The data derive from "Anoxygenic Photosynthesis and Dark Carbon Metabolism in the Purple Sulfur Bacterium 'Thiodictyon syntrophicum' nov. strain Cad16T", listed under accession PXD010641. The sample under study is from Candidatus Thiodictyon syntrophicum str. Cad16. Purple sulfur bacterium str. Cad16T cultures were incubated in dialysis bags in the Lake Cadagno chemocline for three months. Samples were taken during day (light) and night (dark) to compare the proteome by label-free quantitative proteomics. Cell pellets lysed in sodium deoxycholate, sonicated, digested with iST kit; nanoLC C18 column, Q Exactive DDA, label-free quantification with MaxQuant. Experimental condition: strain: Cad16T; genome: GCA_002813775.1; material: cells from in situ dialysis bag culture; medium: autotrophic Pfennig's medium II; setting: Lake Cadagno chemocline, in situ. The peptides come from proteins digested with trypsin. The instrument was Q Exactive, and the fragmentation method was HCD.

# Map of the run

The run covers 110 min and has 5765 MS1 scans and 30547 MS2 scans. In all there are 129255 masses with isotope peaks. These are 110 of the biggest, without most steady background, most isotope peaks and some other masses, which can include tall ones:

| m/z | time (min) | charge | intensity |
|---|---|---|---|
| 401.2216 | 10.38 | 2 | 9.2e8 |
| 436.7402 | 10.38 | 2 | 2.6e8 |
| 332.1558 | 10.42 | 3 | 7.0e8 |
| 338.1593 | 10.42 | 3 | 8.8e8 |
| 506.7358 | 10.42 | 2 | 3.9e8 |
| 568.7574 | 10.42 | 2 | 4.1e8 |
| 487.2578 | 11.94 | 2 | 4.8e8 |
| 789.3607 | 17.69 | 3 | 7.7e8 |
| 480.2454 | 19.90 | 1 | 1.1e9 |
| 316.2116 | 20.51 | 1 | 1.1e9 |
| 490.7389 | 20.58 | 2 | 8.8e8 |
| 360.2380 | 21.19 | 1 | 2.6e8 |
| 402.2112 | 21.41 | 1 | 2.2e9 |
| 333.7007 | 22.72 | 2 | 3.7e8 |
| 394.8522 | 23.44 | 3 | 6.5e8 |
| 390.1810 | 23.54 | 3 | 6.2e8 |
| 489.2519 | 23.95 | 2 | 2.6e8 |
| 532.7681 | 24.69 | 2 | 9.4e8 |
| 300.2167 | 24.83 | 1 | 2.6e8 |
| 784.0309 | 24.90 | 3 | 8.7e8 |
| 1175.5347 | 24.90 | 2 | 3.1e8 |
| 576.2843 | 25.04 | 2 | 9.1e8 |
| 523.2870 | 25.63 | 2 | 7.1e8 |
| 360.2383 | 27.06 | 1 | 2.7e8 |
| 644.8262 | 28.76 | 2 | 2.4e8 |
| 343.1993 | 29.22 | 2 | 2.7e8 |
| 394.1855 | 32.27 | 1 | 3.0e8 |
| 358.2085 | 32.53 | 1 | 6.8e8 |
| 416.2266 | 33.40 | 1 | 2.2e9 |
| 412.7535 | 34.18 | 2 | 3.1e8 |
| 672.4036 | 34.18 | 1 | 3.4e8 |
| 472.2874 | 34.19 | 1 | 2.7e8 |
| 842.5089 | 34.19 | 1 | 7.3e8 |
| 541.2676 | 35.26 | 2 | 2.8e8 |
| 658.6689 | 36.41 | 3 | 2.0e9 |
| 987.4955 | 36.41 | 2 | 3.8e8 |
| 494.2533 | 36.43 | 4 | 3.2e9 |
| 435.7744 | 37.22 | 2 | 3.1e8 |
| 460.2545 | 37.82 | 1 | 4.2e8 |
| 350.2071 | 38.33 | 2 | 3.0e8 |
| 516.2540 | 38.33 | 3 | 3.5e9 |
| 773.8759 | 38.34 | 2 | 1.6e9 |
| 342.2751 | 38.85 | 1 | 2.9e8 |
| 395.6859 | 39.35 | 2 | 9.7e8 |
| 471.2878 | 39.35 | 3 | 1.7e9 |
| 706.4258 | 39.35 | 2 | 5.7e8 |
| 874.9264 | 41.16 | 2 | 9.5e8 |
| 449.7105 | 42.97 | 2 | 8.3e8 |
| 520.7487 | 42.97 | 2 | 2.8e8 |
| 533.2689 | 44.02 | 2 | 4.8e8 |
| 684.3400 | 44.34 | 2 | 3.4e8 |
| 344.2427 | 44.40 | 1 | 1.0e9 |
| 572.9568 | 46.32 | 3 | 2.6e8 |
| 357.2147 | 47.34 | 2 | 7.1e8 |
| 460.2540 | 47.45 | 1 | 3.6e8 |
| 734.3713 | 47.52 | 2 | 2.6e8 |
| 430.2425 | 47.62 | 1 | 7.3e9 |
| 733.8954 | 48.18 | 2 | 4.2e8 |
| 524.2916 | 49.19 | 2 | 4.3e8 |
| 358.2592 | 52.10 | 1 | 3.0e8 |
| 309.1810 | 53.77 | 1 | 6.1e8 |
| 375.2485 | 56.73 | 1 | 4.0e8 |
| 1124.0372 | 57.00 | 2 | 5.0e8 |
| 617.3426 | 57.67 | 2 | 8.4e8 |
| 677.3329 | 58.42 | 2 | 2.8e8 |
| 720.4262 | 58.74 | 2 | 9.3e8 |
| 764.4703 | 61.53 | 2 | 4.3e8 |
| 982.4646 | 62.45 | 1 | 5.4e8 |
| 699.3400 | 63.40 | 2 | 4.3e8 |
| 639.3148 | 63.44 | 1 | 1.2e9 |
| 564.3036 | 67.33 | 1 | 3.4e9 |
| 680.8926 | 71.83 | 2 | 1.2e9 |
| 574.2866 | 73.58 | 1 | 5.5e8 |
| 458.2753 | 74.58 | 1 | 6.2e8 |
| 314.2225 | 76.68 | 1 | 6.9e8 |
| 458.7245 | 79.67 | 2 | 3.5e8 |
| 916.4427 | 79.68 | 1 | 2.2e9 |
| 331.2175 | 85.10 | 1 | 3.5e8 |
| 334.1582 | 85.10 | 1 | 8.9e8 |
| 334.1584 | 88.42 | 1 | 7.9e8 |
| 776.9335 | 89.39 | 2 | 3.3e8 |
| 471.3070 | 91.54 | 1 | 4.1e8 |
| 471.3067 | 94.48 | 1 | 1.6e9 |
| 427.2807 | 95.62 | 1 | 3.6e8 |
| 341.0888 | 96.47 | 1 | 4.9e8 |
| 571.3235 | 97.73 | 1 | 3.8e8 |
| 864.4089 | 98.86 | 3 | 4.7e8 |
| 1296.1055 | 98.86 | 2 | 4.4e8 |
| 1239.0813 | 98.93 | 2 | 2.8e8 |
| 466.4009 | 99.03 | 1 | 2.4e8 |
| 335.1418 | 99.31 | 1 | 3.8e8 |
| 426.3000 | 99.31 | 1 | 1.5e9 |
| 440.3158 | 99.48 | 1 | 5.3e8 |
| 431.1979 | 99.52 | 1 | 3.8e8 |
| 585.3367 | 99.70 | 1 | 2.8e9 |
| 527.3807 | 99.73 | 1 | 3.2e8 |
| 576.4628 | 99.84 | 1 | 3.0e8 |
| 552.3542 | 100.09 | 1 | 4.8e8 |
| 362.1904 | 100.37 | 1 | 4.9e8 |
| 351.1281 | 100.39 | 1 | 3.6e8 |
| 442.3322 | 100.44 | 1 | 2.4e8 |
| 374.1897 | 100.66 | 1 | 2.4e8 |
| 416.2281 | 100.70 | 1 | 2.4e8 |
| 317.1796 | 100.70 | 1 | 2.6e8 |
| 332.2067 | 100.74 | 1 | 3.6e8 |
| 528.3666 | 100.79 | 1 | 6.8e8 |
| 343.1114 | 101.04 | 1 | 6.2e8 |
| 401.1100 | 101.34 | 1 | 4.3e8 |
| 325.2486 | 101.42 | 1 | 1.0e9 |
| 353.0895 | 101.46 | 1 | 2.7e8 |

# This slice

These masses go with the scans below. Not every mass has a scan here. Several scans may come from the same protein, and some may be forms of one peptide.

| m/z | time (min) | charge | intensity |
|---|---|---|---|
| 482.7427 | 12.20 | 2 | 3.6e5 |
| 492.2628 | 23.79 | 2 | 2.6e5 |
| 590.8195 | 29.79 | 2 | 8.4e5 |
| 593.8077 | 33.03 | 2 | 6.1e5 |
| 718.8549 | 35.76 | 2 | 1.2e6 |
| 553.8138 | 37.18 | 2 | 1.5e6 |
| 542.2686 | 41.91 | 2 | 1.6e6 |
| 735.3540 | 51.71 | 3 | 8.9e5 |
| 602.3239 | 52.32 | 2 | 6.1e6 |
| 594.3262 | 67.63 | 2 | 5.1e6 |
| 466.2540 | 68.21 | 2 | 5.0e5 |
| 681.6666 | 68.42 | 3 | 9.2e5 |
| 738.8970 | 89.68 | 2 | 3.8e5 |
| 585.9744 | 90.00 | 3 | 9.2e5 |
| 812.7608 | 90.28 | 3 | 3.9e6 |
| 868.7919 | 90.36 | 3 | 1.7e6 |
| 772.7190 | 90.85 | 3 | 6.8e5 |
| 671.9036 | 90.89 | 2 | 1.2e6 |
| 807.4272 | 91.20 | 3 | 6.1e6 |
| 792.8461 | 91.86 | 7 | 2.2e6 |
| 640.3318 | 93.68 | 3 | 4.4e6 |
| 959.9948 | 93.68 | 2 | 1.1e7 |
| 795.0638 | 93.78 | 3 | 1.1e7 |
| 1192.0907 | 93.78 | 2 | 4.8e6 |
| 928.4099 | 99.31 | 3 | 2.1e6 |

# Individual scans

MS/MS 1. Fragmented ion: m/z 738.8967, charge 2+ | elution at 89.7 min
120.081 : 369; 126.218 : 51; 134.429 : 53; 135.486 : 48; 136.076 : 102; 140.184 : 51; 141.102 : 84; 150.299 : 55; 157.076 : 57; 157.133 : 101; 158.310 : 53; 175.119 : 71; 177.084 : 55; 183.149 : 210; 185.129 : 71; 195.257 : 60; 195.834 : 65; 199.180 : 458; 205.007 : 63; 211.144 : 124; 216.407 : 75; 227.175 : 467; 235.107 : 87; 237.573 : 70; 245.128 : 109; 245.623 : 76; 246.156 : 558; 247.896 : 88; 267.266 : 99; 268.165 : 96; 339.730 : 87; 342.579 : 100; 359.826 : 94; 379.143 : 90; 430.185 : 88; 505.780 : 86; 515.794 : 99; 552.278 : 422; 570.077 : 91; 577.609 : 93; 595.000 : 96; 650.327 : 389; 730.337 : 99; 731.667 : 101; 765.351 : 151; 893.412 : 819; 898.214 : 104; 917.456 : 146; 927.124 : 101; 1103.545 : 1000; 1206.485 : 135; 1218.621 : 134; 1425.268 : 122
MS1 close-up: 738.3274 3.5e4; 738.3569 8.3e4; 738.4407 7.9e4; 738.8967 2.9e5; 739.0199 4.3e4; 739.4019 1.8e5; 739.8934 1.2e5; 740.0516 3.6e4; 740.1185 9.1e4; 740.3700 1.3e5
Fragment assignments: 120.081 (imm. F) | 175.119 (y1) | 183.149 (internal-PI-CO) | 199.180 (a2) | 211.144 (internal-PI) | 227.175 (b2) | 245.128 (internal-FP) | 246.156 (y2) | 268.165 (internal-PIG) | 552.278 (y11++) | 650.327 (y6) | 765.351 (y7) | 893.412 (y9) | 1103.545 (y11)
Putative peptide: LLFPIGADAAFDAR
How sure: near certain
From: Xaa-Pro aminopeptidase (THSYN_00995, A0A2K8U270, Candidatus Thiodictyon)

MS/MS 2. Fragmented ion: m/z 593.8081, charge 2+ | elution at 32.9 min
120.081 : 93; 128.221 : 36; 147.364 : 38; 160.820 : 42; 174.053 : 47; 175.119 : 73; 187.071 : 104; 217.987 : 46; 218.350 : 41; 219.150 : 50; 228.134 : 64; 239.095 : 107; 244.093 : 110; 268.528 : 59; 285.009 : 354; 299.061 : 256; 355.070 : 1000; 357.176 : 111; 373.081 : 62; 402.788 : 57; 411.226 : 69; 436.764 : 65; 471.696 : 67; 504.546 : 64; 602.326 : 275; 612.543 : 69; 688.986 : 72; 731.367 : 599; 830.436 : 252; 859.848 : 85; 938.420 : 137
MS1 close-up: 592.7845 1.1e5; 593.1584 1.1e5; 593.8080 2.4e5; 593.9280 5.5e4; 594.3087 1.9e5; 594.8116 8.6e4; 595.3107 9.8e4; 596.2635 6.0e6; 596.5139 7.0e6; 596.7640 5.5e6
Fragment assignments: 175.119 (y1) | 228.134 (b3) | 244.093 (internal-GGE) | 357.176 (b4) | 602.326 (y6) | 731.367 (y7) | 830.436 (y8)
Putative peptide: LGGEVEGAGIER
How sure: very likely
From: 2-isopropylmalate synthase (leuA, A0A2K8U527, Candidatus Thiodictyon)

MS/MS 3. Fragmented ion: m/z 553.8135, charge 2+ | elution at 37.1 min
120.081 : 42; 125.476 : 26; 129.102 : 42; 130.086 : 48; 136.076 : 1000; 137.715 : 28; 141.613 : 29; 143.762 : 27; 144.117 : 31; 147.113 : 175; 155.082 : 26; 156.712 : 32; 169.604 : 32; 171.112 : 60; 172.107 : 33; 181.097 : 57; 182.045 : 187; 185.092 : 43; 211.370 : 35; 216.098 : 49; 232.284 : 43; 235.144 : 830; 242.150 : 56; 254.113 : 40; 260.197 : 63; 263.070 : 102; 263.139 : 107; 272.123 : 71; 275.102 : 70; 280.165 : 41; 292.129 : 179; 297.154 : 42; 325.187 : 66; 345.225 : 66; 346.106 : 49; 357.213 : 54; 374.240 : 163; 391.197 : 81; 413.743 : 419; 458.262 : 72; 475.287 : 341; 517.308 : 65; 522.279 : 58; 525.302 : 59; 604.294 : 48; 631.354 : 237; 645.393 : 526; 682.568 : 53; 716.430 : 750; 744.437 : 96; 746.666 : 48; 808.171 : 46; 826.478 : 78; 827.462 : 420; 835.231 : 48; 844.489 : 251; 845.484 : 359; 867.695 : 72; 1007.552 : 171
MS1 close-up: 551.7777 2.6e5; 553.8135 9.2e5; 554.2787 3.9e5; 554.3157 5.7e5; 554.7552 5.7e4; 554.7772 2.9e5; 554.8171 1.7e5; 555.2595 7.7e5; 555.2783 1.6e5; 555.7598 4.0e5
Fragment assignments: 129.102 (y1-H2O) | 130.086 (y1-NH3) | 136.076 (imm. Y) | 147.113 (y1) | 171.112 (internal-GL) | 216.098 (internal-TN) | 235.144 (a2) | 242.150 (internal-AGL) | 260.197 (y2) | 263.139 (b2) | 292.129 (internal-YQ) | 357.213 (y3-NH3) | 374.240 (y3) | 391.197 (b3) | 413.743 (y8-H2O++) | 458.262 (y4-NH3) | 475.287 (y4) | 645.393 (y6) | 716.430 (y7) | 826.478 (y8-H2O) | 827.462 (y8-NH3) | 844.489 (y8) | 1007.552 (y9)
Putative peptide: VYQAGLTNLK
How sure: near certain
From: MxaD family protein (THSYN_32730, A0A2K8UJH2, Candidatus Thiodictyon)

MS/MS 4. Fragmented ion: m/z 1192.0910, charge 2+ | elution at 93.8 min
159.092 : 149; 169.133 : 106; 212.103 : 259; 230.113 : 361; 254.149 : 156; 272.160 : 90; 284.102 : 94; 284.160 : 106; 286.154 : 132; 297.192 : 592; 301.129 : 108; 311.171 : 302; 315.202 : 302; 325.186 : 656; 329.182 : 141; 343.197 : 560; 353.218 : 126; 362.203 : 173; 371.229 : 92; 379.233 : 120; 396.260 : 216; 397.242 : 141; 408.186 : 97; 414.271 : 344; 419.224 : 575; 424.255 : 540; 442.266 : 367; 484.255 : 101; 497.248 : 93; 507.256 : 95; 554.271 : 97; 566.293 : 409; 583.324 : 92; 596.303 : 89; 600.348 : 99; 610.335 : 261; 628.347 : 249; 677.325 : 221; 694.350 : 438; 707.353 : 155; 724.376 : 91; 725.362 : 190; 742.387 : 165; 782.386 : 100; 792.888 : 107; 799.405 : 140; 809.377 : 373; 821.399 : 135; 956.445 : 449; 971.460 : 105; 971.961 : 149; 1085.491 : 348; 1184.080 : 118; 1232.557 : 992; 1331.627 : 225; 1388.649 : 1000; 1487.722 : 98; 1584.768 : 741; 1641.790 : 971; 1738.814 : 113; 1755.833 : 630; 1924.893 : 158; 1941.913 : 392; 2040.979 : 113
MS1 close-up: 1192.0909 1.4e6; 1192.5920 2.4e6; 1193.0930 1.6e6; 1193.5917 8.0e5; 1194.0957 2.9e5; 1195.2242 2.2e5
Fragment assignments: 159.092 (imm. W) | 212.103 (b3-H2O) | 230.113 (b3) | 254.149 (internal-GPV) | 272.160 (internal-GTI) | 286.154 (internal-VW) | 301.129 (internal-WN) | 311.171 (internal-GPVG) | 315.202 (a4) | 325.186 (b4-H2O) | 343.197 (b4) | 353.218 (internal-PVGV) | 362.203 (y4) | 371.229 (internal-GTIV) | 414.271 (a5) | 419.224 (y5) | 424.255 (b5-H2O) | 442.266 (b5) | 566.293 (y6) | 600.348 (a6) | 610.335 (b6-H2O) | 628.347 (b6) | 677.325 (y7-NH3) | 694.350 (y7) | 724.376 (b7-H2O) | 725.362 (b7-NH3) | 742.387 (b7) | 782.386 (b8-NH3) | 792.888 (y15++) | 799.405 (b8) | 809.377 (y8) | 821.399 (y16++) | 956.445 (y9) | 971.460 (y18++) | 971.961 (y18++ M+1) | 1085.491 (y10) | 1232.557 (y11) | 1331.627 (y12) | 1388.649 (y13) | 1487.722 (y14) | 1584.768 (y15) | 1641.790 (y16) | 1738.814 (y17-NH3) | 1755.833 (y17) | 1924.893 (y18-NH3) | 1941.913 (y18) | 2040.979 (y19)
Putative peptide: AGTIVWNGPVGVFEFDQFGGGTK
How sure: near certain
From: Phosphoglycerate kinase (pgk, A0A2K8U436, Candidatus Thiodictyon)

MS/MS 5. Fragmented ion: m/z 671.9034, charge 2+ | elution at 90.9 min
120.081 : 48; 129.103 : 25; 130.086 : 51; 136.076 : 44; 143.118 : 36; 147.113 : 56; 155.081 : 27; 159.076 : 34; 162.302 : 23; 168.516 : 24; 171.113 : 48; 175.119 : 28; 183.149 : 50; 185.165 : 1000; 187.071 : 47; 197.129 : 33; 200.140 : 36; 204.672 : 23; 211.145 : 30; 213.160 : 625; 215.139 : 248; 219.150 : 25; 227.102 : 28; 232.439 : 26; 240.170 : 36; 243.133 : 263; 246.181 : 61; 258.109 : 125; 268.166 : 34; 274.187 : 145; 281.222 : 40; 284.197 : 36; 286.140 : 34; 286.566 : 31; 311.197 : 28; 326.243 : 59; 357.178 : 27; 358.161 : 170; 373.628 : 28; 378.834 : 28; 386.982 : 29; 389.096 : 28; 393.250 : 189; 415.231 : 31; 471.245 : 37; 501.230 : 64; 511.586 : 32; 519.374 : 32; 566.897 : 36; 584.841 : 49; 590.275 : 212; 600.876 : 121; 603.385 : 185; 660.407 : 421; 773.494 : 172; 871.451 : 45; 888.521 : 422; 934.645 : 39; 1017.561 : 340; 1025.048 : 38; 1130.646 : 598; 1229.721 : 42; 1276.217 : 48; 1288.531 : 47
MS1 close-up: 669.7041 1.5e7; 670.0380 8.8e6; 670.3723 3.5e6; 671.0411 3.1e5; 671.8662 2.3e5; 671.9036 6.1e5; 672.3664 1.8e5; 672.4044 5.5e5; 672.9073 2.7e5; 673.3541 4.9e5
Fragment assignments: 120.081 (imm. F) | 129.103 (y1-H2O) | 130.086 (y1-NH3) | 143.118 (internal-LG-CO) | 147.113 (y1) | 155.081 (internal-GP) | 171.113 (internal-LG) | 183.149 (internal-PI-CO) | 185.165 (a2) | 211.145 (internal-PI) | 213.160 (b2) | 215.139 (internal-LE-CO) | 243.133 (internal-LE) | 246.181 (y2) | 268.166 (internal-LGP) | 286.140 (internal-DLG) | 326.243 (b3) | 358.161 (internal-LED) | 393.250 (y3) | 415.231 (internal-GPIF) | 471.245 (internal-LEDL) | 603.385 (y5) | 660.407 (y6) | 773.494 (y7) | 888.521 (y8) | 1017.561 (y9) | 1130.646 (y10) | 1229.721 (y11)
Putative peptide: LVLEDLGPIFVK
How sure: near certain
From: Probable protein kinase UbiB (ubiB, A0A2K8U2F3, Candidatus Thiodictyon)

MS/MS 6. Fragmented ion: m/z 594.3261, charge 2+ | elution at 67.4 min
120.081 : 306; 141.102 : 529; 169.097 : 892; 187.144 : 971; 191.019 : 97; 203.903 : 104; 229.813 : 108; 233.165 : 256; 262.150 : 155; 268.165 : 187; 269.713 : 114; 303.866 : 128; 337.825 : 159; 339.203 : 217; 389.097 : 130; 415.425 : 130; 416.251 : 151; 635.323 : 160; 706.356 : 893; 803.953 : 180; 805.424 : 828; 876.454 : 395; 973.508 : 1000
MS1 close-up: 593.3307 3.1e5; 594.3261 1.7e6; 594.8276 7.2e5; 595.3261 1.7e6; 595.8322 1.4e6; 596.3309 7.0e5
Fragment assignments: 141.102 (internal-PA-CO) | 169.097 (internal-PA) | 187.144 (a2) | 262.150 (y2) | 268.165 (internal-PAV) | 339.203 (internal-PAVA) | 635.323 (y5) | 706.356 (y6) | 805.424 (y7) | 876.454 (y8) | 973.508 (y9)
Putative peptide: TLPAVAMLESR
How sure: near certain
From: Phosphoglycerate kinase (pgk, A0A2K8U436, Candidatus Thiodictyon)

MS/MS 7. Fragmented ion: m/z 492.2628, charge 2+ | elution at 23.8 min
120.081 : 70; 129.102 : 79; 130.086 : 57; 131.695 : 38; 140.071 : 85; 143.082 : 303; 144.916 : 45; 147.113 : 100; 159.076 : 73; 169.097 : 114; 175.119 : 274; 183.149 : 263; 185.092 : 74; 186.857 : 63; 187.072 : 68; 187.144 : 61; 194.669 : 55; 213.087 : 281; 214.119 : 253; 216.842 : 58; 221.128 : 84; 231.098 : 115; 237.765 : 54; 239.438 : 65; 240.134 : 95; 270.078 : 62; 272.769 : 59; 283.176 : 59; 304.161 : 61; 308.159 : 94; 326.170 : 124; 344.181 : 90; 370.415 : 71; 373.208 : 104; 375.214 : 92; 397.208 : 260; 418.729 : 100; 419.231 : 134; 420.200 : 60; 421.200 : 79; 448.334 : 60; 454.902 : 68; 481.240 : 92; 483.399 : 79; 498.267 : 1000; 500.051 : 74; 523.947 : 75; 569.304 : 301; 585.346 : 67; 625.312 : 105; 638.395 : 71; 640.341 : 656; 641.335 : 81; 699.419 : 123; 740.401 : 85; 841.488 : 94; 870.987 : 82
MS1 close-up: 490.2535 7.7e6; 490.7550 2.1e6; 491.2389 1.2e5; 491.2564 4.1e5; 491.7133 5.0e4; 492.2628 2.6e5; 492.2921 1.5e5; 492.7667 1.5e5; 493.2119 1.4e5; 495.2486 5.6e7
Fragment assignments: 143.082 (internal-AA) | 169.097 (internal-AP) | 175.119 (y1) | 213.087 (b2-H2O) | 231.098 (b2) | 240.134 (internal-AAP) | 304.161 (y2) | 326.170 (b3-H2O) | 344.181 (b3) | 397.208 (b4-H2O) | 419.231 (y8-NH3++) | 481.240 (y4-NH3) | 498.267 (y4) | 569.304 (y5) | 640.341 (y6)
Putative peptide: ETIAAPPER
How sure: near certain
From: MxaD family protein (THSYN_32730, A0A2K8UJH2, Candidatus Thiodictyon)

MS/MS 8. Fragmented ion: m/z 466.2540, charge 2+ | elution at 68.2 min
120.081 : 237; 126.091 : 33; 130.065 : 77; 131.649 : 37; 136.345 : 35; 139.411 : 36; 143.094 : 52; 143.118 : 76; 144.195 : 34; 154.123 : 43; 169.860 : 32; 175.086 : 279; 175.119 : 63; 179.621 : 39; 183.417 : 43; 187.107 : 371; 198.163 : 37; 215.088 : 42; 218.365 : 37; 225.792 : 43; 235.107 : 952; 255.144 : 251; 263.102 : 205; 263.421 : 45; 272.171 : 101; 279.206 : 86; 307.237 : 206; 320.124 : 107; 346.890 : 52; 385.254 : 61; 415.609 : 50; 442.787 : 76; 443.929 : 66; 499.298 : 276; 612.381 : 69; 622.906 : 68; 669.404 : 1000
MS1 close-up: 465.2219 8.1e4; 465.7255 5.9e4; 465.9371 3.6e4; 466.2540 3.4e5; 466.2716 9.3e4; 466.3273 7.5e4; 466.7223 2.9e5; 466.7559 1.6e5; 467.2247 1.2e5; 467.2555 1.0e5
Fragment assignments: 120.081 (imm. F) | 175.119 (y1) | 235.107 (a2) | 255.144 (y2-NH3) | 263.102 (b2) | 272.171 (y2) | 320.124 (b3) | 385.254 (y3) | 499.298 (y4) | 612.381 (y5) | 669.404 (y6)
Putative peptide: DFGLNLPR
How sure: near certain
From: 2-isopropylmalate synthase (leuA, A0A2K8U527, Candidatus Thiodictyon)

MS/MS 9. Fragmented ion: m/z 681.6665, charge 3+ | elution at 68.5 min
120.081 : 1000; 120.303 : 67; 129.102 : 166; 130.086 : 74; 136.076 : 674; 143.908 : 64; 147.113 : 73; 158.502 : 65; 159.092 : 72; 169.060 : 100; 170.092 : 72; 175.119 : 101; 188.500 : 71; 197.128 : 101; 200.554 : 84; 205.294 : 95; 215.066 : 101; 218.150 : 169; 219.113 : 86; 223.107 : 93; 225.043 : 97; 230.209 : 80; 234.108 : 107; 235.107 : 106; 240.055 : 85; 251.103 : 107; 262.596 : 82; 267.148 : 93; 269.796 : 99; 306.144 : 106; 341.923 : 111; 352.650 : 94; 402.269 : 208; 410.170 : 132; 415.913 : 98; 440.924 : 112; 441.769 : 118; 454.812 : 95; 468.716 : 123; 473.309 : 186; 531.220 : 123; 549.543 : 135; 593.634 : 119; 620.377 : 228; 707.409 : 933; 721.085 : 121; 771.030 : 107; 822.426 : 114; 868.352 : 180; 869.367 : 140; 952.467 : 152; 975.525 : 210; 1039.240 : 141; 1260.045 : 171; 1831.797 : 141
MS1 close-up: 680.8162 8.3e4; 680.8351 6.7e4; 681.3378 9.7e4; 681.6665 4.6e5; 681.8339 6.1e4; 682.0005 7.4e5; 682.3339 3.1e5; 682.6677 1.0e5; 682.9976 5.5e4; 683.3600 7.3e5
Fragment assignments: 120.081 (imm. F) | 129.102 (y1-H2O) | 130.086 (y1-NH3) | 136.076 (imm. Y) | 147.113 (y1) | 169.060 (b2-H2O) | 218.150 (y2) | 219.113 (internal-FA) | 223.107 (internal-SY-CO) | 235.107 (internal-SF) | 251.103 (internal-SY) | 306.144 (a3) | 402.269 (y4) | 473.309 (y5) | 531.220 (b5-H2O) | 620.377 (y6) | 707.409 (y7) | 868.352 (b8-H2O)
Putative peptide: EGFNTAHEISSYSFAALAK
How sure: very likely
From: Enoyl-[acyl-carrier-protein] reductase [NADH] (THSYN_13045, A0A2K8U8C3, Candidatus Thiodictyon)

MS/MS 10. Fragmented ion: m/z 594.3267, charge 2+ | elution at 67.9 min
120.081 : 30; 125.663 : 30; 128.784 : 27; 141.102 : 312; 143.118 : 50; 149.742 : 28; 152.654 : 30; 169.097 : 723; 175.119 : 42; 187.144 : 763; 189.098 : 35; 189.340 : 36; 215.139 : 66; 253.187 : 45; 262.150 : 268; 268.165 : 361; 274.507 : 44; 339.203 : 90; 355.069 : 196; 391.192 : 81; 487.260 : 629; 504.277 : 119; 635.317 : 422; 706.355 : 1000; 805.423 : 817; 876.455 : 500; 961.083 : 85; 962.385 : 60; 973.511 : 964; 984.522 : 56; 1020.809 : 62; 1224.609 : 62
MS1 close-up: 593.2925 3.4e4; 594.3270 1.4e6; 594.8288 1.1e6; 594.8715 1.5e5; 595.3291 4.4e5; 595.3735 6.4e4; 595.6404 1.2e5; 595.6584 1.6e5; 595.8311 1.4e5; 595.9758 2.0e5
The same precursor as scan 6. The peaks in common include scan 6's y2, y5, y6, y7, y8 and y9.
Fragment assignments: 141.102 (internal-PA-CO) | 169.097 (internal-PA) | 175.119 (y1) | 187.144 (a2) | 215.139 (b2) | 262.150 (y2) | 268.165 (internal-PAV) | 339.203 (internal-PAVA) | 391.192 (y3) | 487.260 (y9++) | 504.277 (y4) | 635.317 (y5) | 706.355 (y6) | 805.423 (y7) | 876.455 (y8) | 973.511 (y9)
Putative peptide: TLPAVAMLESR
How sure: near certain
From: Phosphoglycerate kinase (pgk, A0A2K8U436, Candidatus Thiodictyon)

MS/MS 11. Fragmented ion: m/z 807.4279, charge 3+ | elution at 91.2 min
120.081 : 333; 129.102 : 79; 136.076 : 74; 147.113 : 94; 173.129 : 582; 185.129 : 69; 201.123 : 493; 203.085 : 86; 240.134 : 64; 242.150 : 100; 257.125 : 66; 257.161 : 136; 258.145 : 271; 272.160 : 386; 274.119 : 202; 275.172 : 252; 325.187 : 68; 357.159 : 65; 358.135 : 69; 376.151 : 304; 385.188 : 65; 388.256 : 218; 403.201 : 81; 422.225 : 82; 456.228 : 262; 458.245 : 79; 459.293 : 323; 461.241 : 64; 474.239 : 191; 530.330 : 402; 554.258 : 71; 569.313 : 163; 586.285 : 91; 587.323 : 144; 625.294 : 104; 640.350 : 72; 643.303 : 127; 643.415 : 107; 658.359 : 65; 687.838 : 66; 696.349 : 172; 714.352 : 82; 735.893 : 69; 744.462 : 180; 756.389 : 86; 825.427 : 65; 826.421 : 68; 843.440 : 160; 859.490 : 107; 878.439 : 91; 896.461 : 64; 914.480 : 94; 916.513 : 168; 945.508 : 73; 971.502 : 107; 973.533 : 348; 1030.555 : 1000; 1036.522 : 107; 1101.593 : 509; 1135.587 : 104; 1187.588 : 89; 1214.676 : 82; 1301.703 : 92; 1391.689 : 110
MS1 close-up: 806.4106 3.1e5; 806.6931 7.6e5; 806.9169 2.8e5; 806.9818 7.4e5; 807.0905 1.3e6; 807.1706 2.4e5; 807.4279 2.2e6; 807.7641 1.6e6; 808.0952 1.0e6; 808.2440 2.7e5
Fragment assignments: 120.081 (imm. F) | 129.102 (y1-H2O) | 147.113 (y1) | 173.129 (a2) | 185.129 (internal-AI) | 201.123 (b2) | 203.085 (internal-AM) | 242.150 (internal-IQ) | 257.125 (internal-ANA) | 257.161 (y2-H2O) | 258.145 (y2-NH3) | 272.160 (b3) | 275.172 (y2) | 385.188 (b4-H2O) | 388.256 (y3) | 403.201 (b4) | 456.228 (b5-H2O) | 459.293 (y4) | 474.239 (b5) | 530.330 (y5) | 569.313 (b6-H2O) | 587.323 (b6) | 640.350 (b7-H2O) | 643.415 (y6) | 658.359 (b7) | 744.462 (y7) | 825.427 (b9-H2O) | 826.421 (b9-NH3) | 843.440 (b9) | 859.490 (y8) | 896.461 (b10-H2O) | 914.480 (b10) | 916.513 (y9) | 971.502 (b11) | 973.533 (y10) | 1030.555 (y11) | 1101.593 (y12) | 1187.588 (b13-H2O) | 1214.676 (y13) | 1301.703 (y14)
Putative peptide: TVAMAIANAAGFSLAGGGDTIAAIQK as its M+1 isotope
How sure: near certain
From: Phosphoglycerate kinase (pgk, A0A2K8U436, Candidatus Thiodictyon)

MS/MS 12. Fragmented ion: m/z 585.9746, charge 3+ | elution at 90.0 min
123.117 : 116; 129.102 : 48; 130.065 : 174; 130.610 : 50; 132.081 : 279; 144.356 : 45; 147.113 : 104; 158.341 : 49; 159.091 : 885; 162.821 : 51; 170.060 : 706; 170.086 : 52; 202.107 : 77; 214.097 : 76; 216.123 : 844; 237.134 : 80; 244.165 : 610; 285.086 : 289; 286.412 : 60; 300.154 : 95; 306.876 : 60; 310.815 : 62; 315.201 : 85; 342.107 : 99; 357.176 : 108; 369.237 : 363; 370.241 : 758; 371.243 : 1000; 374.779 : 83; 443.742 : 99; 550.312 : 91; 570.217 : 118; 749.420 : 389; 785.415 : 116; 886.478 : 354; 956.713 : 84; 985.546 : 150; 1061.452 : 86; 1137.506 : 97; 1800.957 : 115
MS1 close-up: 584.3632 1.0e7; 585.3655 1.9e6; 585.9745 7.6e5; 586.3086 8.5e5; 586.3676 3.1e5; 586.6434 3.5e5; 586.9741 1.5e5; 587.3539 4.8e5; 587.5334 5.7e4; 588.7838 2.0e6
Fragment assignments: 129.102 (y1-H2O) | 147.113 (y1) | 159.091 (imm. W) | 244.165 (y2) | 300.154 (internal-LDA) | 315.201 (y3) | 357.176 (internal-GLDA) | 443.742 (y8++) | 749.420 (y7) | 785.415 (y15++) | 886.478 (y8) | 985.546 (y9)
Putative peptide: WDGLDAIVHSIAYAPK
How sure: very likely
From: Enoyl-[acyl-carrier-protein] reductase [NADH] (THSYN_13045, A0A2K8U8C3, Candidatus Thiodictyon)

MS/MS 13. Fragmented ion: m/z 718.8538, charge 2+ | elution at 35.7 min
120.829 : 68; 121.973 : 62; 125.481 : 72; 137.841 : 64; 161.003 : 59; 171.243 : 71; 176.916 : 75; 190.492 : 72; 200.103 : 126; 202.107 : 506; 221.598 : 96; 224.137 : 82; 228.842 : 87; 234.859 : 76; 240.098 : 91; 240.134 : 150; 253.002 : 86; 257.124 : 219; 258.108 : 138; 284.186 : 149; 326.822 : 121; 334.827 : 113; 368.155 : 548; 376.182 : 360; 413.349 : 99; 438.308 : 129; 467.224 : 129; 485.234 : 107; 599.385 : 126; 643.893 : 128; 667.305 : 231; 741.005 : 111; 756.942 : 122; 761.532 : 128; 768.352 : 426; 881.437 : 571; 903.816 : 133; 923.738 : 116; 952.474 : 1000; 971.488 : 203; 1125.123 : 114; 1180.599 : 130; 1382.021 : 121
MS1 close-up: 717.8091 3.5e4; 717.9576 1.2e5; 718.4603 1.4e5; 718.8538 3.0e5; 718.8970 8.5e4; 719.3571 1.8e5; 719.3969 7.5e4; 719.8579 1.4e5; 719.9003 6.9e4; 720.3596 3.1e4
Fragment assignments: 200.103 (internal-AQ) | 240.098 (b3-H2O) | 257.124 (internal-GAQ) | 258.108 (b3) | 368.155 (b4-H2O) | 376.182 (y3) | 467.224 (b5-H2O) | 485.234 (b5) | 667.305 (y5) | 768.352 (y6) | 881.437 (y7) | 952.474 (y8)
Putative peptide: EGAQVALTYQNDK
How sure: near certain
From: Enoyl-[acyl-carrier-protein] reductase [NADH] (THSYN_13045, A0A2K8U8C3, Candidatus Thiodictyon)

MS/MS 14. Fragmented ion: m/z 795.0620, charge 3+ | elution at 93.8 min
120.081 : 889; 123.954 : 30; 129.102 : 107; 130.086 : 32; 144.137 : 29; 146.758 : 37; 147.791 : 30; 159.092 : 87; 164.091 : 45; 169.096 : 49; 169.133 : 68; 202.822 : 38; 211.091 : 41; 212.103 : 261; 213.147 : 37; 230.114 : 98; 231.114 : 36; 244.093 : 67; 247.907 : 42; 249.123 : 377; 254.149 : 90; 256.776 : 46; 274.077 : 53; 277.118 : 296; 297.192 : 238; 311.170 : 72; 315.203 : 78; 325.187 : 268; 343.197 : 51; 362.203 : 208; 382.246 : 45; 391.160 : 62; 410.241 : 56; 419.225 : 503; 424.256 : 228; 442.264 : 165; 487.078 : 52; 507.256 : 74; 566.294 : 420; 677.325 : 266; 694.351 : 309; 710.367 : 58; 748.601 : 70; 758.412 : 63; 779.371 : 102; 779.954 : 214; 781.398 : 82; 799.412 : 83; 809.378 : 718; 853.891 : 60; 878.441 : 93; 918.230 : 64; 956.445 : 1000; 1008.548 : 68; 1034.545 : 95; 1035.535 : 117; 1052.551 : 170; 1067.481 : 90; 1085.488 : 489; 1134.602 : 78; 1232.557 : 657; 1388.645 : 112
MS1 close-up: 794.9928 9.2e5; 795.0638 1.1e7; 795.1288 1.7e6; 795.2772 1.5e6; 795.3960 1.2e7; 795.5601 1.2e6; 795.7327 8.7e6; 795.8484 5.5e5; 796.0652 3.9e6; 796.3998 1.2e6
Same neutral mass as scan 4, at another charge and at about the same time. The peaks in common include that scan's y5, y6, y7, y8, y9, y10, y11 and y13.
Fragment assignments: 120.081 (imm. F) | 129.102 (y1-H2O) | 130.086 (y1-NH3) | 159.092 (imm. W) | 212.103 (b3-H2O) | 230.114 (b3) | 244.093 (internal-DQ) | 249.123 (internal-FE-CO) | 254.149 (internal-GPV) | 277.118 (internal-FE) | 311.170 (internal-GPVG) | 315.203 (a4) | 325.187 (b4-H2O) | 343.197 (b4) | 362.203 (y4) | 391.160 (internal-FDQ) | 419.225 (y5) | 424.256 (b5-H2O) | 442.264 (b5) | 566.294 (y6) | 677.325 (y7-NH3) | 694.351 (y7) | 781.398 (b8-H2O) | 799.412 (b8) | 809.378 (y8) | 956.445 (y9) | 1034.545 (b11-H2O) | 1052.551 (b11) | 1067.481 (y10-H2O) | 1085.488 (y10) | 1134.602 (b12-NH3) | 1232.557 (y11) | 1388.645 (y13)
Putative peptide: AGTIVWNGPVGVFEFDQFGGGTK
How sure: near certain
From: Phosphoglycerate kinase (pgk, A0A2K8U436, Candidatus Thiodictyon)

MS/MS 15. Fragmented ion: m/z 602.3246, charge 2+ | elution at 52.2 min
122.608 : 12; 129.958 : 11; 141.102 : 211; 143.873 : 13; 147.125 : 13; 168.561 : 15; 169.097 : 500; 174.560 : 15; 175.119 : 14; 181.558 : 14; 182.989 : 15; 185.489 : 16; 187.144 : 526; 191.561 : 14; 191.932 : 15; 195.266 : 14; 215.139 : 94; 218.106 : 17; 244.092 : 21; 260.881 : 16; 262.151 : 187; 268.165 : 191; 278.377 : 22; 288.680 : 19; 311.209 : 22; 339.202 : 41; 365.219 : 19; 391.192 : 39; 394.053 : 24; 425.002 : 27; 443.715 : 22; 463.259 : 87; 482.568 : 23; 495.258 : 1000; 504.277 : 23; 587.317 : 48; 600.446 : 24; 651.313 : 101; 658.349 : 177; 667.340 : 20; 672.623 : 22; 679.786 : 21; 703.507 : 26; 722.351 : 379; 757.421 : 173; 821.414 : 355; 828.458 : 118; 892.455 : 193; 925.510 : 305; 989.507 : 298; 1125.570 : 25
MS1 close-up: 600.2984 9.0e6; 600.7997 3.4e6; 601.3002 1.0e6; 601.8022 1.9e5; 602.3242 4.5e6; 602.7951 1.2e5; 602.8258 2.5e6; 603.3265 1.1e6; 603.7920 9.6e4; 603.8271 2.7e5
Against scan 10, this peptide measures about 16.00 Da heavier. The peaks in common include that scan's b2, y1, y2, y3 and y4. Moved by the same mass: that scan's y5 to 651.313, y6 to 722.351, y7 to 821.414, y8 to 892.455, y9 to 989.507.
Fragment assignments: 141.102 (internal-PA-CO) | 169.097 (internal-PA) | 175.119 (y1) | 187.144 (a2) | 215.139 (b2) | 262.151 (y2) | 268.165 (internal-PAV) | 339.202 (internal-PAVA) | 365.219 (b4-H2O) | 391.192 (y3) | 463.259 (y9-CH4SO++) | 495.258 (y9++) | 504.277 (y4) | 587.317 (y5-CH4SO) | 651.313 (y5) | 658.349 (y6-CH4SO) | 722.351 (y6) | 757.421 (y7-CH4SO) | 821.414 (y7) | 828.458 (y8-CH4SO) | 892.455 (y8) | 925.510 (y9-CH4SO) | 989.507 (y9)
Putative peptide: TLPAVAM[+15.9949]LESR
How sure: near certain
From: Phosphoglycerate kinase (pgk, A0A2K8U436, Candidatus Thiodictyon)

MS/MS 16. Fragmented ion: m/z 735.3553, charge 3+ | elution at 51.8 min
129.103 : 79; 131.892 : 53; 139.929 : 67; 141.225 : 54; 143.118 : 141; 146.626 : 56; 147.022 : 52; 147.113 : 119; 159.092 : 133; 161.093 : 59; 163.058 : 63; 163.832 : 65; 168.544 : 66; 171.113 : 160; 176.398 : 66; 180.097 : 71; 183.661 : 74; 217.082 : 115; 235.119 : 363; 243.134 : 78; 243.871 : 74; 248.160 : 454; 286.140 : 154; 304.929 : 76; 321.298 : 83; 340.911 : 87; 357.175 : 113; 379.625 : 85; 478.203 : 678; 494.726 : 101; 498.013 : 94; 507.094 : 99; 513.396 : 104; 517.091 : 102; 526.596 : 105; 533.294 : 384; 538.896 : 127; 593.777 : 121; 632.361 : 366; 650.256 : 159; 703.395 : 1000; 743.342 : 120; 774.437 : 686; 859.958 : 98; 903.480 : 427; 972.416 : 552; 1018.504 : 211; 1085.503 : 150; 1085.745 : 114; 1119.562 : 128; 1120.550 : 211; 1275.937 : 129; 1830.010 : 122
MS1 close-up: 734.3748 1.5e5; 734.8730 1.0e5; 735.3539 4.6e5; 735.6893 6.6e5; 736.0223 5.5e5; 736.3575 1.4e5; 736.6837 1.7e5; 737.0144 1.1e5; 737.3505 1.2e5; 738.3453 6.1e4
Fragment assignments: 129.103 (y1-H2O) | 143.118 (internal-GL-CO) | 147.113 (y1) | 171.113 (internal-GL) | 217.082 (internal-TD) | 235.119 (internal-PH) | 248.160 (y2) | 286.140 (internal-AVD) | 357.175 (internal-AAVD) | 478.203 (b10-NH3++) | 533.294 (y5) | 593.777 (b12++) | 632.361 (y6) | 650.256 (b6) | 703.395 (y7) | 774.437 (y8) | 903.480 (y9) | 972.416 (b10) | 1018.504 (y10) | 1085.503 (b11) | 1119.562 (y11)
Putative peptide: GDPHENPPAGLTDEAAVDAVTK
How sure: near certain
From: MxaD family protein (THSYN_32730, A0A2K8UJH2, Candidatus Thiodictyon)

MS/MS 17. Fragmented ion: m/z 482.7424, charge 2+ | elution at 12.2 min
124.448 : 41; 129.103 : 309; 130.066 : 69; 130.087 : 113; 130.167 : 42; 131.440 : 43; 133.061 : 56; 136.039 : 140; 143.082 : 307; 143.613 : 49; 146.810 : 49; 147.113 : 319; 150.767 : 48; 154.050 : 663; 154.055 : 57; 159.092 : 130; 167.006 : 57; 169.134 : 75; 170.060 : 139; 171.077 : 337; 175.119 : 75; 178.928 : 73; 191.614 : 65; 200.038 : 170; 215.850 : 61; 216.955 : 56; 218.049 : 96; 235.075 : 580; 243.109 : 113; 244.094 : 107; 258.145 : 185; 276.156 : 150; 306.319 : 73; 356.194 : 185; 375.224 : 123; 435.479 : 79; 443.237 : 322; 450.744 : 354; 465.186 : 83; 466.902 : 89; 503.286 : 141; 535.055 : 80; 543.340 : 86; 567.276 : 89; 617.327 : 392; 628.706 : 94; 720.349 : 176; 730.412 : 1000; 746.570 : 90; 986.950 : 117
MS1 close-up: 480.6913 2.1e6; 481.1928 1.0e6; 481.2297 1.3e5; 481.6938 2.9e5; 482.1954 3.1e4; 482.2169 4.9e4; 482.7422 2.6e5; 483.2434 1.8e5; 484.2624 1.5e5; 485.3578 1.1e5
Fragment assignments: 129.103 (y1-H2O) | 130.087 (y1-NH3) | 147.113 (y1) | 171.077 (b2-CH4SO) | 235.075 (b2) | 258.145 (y2-H2O) | 276.156 (y2) | 356.194 (internal-LNQ) | 375.224 (y3) | 450.744 (precursor-CH4SO++) | 503.286 (y4) | 617.327 (y5) | 730.412 (y6)
Putative peptide: SM[+15.9949]LNQVEK
How sure: near certain
From: Enoyl-[acyl-carrier-protein] reductase [NADH] (THSYN_13045, A0A2K8U8C3, Candidatus Thiodictyon)

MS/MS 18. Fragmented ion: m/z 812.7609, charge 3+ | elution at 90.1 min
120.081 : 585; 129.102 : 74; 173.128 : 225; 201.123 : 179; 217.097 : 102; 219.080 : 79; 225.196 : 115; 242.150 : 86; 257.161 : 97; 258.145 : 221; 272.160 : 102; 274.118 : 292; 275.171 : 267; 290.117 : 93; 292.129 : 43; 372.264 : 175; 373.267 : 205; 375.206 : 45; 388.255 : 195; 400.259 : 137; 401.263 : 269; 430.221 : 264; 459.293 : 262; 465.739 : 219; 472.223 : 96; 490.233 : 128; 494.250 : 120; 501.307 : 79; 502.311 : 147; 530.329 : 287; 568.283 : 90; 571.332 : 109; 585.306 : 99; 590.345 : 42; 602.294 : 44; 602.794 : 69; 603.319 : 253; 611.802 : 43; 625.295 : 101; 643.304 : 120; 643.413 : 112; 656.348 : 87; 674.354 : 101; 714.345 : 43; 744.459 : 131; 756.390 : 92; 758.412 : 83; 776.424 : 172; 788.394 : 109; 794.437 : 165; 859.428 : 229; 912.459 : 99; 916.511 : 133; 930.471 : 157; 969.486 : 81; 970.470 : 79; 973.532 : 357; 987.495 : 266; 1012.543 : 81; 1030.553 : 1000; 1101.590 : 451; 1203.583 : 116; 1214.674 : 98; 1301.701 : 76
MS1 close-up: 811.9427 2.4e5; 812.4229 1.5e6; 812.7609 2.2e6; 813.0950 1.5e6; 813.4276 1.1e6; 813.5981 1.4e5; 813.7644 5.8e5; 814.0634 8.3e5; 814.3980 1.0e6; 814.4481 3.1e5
Fragment assignments: 120.081 (imm. F) | 129.102 (y1-H2O) | 173.128 (a2) | 201.123 (b2) | 219.080 (internal-AM[+15.9949]) | 242.150 (internal-IQ) | 257.161 (y2-H2O) | 258.145 (y2-NH3) | 272.160 (b3) | 274.118 (internal-GFS-H2O) | 275.171 (y2) | 290.117 (internal-AM[+15.9949]A) | 292.129 (internal-GFS) | 388.255 (y3) | 459.293 (y4) | 472.223 (b5-H2O) | 490.233 (b5) | 530.329 (y5) | 585.306 (b6-H2O) | 603.319 (b6) | 643.413 (y6) | 656.348 (b7-H2O) | 674.354 (b7) | 744.459 (y7) | 788.394 (b8) | 859.428 (b9) | 912.459 (b10-H2O) | 916.511 (y9) | 930.471 (b10) | 969.486 (b11-H2O) | 970.470 (b11-NH3) | 973.532 (y10) | 987.495 (b11) | 1012.543 (y11-H2O) | 1030.553 (y11) | 1101.590 (y12) | 1203.583 (b13-H2O) | 1214.674 (y13) | 1301.701 (y14)
Putative peptide: TVAM[+15.9949]AIANAAGFSLAGGGDTIAAIQK as its M+1 isotope
How sure: near certain
From: Phosphoglycerate kinase (pgk, A0A2K8U436, Candidatus Thiodictyon)

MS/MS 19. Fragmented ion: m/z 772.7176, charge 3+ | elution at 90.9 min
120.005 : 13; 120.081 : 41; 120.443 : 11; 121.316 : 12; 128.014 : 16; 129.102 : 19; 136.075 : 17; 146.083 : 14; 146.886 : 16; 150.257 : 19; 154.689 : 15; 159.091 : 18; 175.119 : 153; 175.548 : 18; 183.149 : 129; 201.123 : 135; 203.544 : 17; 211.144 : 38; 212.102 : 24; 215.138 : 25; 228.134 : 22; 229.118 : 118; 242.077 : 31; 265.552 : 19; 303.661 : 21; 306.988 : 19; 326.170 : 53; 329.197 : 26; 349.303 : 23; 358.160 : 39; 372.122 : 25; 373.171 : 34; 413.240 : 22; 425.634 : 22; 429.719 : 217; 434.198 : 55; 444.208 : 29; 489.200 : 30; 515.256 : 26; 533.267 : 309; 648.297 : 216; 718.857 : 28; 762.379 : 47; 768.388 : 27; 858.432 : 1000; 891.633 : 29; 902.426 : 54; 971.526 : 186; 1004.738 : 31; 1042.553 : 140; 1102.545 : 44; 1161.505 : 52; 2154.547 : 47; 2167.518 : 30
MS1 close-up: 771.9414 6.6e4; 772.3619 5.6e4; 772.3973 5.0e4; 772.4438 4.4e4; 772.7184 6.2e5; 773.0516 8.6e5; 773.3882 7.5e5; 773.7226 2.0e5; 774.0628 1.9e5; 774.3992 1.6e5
Fragment assignments: 175.119 (y1) | 183.149 (internal-LP-CO) | 201.123 (a2) | 211.144 (internal-LP) | 229.118 (b2) | 326.170 (internal-PLD) | 358.160 (b3) | 373.171 (internal-LGSD) | 413.240 (internal-DIAL) | 429.719 (y8++) | 434.198 (y4) | 489.200 (b4) | 515.256 (y5-H2O) | 533.267 (y5) | 648.297 (y6) | 858.432 (y8) | 902.426 (b8) | 1042.553 (y10) | 1161.505 (b11)
Putative peptide: VEEMATQLGSDIALPLDVGSDR
How sure: near certain
From: Enoyl-[acyl-carrier-protein] reductase [NADH] (THSYN_13045, A0A2K8U8C3, Candidatus Thiodictyon)

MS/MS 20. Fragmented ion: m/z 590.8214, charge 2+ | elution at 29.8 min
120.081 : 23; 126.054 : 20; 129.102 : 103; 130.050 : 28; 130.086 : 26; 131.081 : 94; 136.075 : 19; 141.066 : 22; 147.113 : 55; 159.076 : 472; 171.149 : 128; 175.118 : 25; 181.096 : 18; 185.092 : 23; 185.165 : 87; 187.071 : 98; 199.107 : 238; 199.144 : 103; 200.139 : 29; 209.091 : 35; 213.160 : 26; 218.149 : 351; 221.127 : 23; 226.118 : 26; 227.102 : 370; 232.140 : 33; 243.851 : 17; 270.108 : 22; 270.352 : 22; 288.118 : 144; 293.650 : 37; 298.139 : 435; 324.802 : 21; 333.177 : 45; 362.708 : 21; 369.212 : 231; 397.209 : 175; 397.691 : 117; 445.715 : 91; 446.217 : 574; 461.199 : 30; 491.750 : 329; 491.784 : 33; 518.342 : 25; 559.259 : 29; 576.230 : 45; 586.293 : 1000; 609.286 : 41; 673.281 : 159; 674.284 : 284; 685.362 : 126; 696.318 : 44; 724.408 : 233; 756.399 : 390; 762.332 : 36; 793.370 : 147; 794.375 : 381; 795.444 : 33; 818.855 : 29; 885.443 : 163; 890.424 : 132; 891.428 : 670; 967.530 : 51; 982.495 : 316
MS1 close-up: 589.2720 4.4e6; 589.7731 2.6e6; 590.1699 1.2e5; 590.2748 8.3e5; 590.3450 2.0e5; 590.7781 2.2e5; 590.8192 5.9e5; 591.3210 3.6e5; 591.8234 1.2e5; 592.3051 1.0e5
Fragment assignments: 171.149 (a2) | 175.118 (y1) | 199.144 (b2) | 232.140 (y2) | 293.650 (y5++) | 298.139 (internal-PEA) | 397.209 (internal-VPEA) | 491.750 (y9++) | 586.293 (y5) | 685.362 (y6) | 756.399 (y7) | 885.443 (y8) | 982.495 (y9)
Putative peptide: VVPEAVPQEGR
How sure: near certain
From: 2-isopropylmalate synthase (leuA, A0A2K8U527, Candidatus Thiodictyon)
Looks chimeric with: TGEPPSFEDAK [z=2] - 147.113 (y1) | 159.076 (b2) | 218.149 (y2) | 288.118 (b3) | 333.177 (y3) | 609.286 (y5) | 696.318 (y6) | 793.370 (y7) | 890.424 (y8)

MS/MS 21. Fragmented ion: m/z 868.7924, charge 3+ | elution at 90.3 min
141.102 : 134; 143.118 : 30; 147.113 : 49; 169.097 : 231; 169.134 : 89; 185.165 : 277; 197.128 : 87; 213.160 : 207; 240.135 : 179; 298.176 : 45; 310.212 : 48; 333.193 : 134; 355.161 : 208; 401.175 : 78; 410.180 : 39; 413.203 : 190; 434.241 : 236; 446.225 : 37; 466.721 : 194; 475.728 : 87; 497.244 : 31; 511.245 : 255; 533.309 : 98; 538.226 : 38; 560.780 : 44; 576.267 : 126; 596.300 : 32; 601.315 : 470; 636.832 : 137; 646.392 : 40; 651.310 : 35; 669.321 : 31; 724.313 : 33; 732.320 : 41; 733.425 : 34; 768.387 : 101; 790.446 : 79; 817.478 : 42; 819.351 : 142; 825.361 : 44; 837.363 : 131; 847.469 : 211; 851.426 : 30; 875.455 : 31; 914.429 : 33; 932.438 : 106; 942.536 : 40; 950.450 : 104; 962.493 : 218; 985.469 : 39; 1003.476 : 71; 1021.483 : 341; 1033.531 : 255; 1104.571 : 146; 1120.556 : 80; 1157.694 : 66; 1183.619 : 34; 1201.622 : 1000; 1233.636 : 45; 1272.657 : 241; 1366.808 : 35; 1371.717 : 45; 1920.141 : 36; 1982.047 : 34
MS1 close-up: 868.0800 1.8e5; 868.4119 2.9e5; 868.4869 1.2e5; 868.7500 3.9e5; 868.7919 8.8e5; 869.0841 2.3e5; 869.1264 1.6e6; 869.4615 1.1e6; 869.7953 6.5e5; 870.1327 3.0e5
Fragment assignments: 141.102 (internal-AP-CO) | 147.113 (y1) | 169.097 (internal-AP) | 169.134 (internal-PV-CO) | 185.165 (a2) | 197.128 (internal-PV) | 213.160 (b2) | 240.135 (internal-APA) | 298.176 (internal-PVT) | 310.212 (b3) | 333.193 (y2) | 355.161 (internal-PAAD) | 413.203 (internal-PVTD) | 434.241 (y3) | 533.309 (y4) | 576.267 (internal-PVTDY) | 601.315 (y12++) | 636.832 (y13++) | 646.392 (y5) | 733.425 (y6) | 790.446 (y7) | 847.469 (y8) | 875.455 (b8) | 1033.531 (y10) | 1104.571 (y11) | 1183.619 (y12-H2O) | 1201.622 (y12) | 1233.636 (b12) | 1272.657 (y13) | 1371.717 (y14)
Putative peptide: VLPVTDYSSSLAVAPAADGGSIVTWK
How sure: very likely
From: MxaD family protein (THSYN_32730, A0A2K8UJH2, Candidatus Thiodictyon)

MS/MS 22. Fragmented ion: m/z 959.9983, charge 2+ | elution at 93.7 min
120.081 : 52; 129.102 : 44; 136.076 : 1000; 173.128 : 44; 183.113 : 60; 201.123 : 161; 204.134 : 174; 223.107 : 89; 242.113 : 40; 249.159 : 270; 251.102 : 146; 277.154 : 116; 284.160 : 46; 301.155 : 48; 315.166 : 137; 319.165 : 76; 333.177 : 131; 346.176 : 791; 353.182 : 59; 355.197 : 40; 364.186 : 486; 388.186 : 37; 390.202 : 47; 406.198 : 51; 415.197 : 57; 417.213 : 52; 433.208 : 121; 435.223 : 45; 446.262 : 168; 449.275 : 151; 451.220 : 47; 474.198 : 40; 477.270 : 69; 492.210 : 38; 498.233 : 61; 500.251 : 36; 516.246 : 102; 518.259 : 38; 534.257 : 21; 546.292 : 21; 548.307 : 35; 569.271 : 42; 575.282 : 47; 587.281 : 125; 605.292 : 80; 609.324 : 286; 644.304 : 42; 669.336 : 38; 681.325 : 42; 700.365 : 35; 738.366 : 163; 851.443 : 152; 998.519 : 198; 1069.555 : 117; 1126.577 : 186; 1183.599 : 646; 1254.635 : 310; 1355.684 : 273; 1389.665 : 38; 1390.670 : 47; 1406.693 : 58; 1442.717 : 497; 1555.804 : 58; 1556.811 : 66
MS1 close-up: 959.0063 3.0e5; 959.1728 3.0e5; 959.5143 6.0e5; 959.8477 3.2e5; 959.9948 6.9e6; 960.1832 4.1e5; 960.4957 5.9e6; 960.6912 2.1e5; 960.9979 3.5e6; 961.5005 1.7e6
Fragment assignments: 120.081 (imm. F) | 129.102 (y1-H2O) | 136.076 (imm. Y) | 173.128 (a2) | 183.113 (b2-H2O) | 201.123 (b2) | 204.134 (y2) | 223.107 (internal-SY-CO) | 249.159 (internal-YI-CO) | 251.102 (internal-SY) | 277.154 (internal-YI) | 315.166 (y3-H2O) | 333.177 (y3) | 346.176 (b3-H2O) | 364.186 (b3) | 388.186 (internal-LEY-H2O) | 390.202 (internal-FLE) | 406.198 (internal-LEY) | 446.262 (y4) | 449.275 (a4) | 451.220 (internal-SYIS) | 477.270 (b4) | 546.292 (b5-H2O) | 609.324 (y5) | 669.336 (y13-H2O++) | 738.366 (y6) | 851.443 (y7) | 998.519 (y8) | 1069.555 (y9) | 1126.577 (y10) | 1183.599 (y11) | 1254.635 (y12) | 1355.684 (y13) | 1442.717 (y14) | 1555.804 (y15) | 1556.811 (y15 M+1)
Putative peptide: ISYISTAGGAFLEYLEGK
How sure: near certain
From: Phosphoglycerate kinase (pgk, A0A2K8U436, Candidatus Thiodictyon)

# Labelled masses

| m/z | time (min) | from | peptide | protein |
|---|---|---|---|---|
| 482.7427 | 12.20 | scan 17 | SM[+15.9949]LNQVEK | Enoyl-[acyl-carrier-protein] reductase [NADH] (A0A2K8U8C3) |
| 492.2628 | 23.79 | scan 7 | ETIAAPPER | MxaD family protein (A0A2K8UJH2) |
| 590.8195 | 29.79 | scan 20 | VVPEAVPQEGR | leuA |
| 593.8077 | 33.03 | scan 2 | LGGEVEGAGIER | leuA |
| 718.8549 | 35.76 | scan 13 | EGAQVALTYQNDK | Enoyl-[acyl-carrier-protein] reductase [NADH] (A0A2K8U8C3) |
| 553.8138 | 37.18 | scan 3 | VYQAGLTNLK | MxaD family protein (A0A2K8UJH2) |
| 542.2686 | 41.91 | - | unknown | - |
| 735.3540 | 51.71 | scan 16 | GDPHENPPAGLTDEAAVDAVTK | MxaD family protein (A0A2K8UJH2) |
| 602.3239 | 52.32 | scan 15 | TLPAVAM[+15.9949]LESR | pgk |
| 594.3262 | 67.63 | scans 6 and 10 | TLPAVAMLESR | pgk |
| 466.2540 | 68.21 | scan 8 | DFGLNLPR | leuA |
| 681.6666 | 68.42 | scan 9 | EGFNTAHEISSYSFAALAK | Enoyl-[acyl-carrier-protein] reductase [NADH] (A0A2K8U8C3) |
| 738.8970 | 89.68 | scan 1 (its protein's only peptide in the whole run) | LLFPIGADAAFDAR | Xaa-Pro aminopeptidase (A0A2K8U270) (rests on one peptide) |
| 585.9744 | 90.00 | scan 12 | WDGLDAIVHSIAYAPK | Enoyl-[acyl-carrier-protein] reductase [NADH] (A0A2K8U8C3) |
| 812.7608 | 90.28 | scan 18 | TVAM[+15.9949]AIANAAGFSLAGGGDTIAAIQK as its M+1 isotope | pgk |
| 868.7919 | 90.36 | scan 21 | VLPVTDYSSSLAVAPAADGGSIVTWK | MxaD family protein (A0A2K8UJH2) |
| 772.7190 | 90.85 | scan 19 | VEEMATQLGSDIALPLDVGSDR | Enoyl-[acyl-carrier-protein] reductase [NADH] (A0A2K8U8C3) |
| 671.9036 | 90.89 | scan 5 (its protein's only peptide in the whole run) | LVLEDLGPIFVK | ubiB (rests on one peptide) |
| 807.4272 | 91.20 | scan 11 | TVAMAIANAAGFSLAGGGDTIAAIQK as its M+1 isotope | pgk |
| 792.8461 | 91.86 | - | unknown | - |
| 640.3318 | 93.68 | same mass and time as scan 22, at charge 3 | ISYISTAGGAFLEYLEGK | pgk |
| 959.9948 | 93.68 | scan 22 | ISYISTAGGAFLEYLEGK | pgk |
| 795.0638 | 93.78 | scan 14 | AGTIVWNGPVGVFEFDQFGGGTK | pgk |
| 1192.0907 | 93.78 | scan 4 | AGTIVWNGPVGVFEFDQFGGGTK | pgk |
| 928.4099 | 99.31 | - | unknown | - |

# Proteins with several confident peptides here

- Scans 2, 8 and 20: 3 peptides of 2-isopropylmalate synthase (leuA, A0A2K8U527, Candidatus Thiodictyon). These scans cover residues 393-400, 417-428 and 547-557 of its 564 residues.
- Scans 3, 7, 16 and 21: 4 peptides of MxaD family protein (THSYN_32730, A0A2K8UJH2, Candidatus Thiodictyon). These scans cover residues 35-43, 110-135 and 141-172 of its 180 residues.
- Scans 4, 6, 10, 11, 14, 15, 18 and 22: 4 peptides of Phosphoglycerate kinase (pgk, A0A2K8U436, Candidatus Thiodictyon). These scans cover residues 307-355 and 362-390 of its 393 residues.
- Scans 9, 12, 13, 17 and 19: 5 peptides of Enoyl-[acyl-carrier-protein] reductase [NADH] (THSYN_13045, A0A2K8U8C3, Candidatus Thiodictyon). These scans cover residues 31-43, 48-69, 82-97, 111-129 and 206-213 of its 258 residues.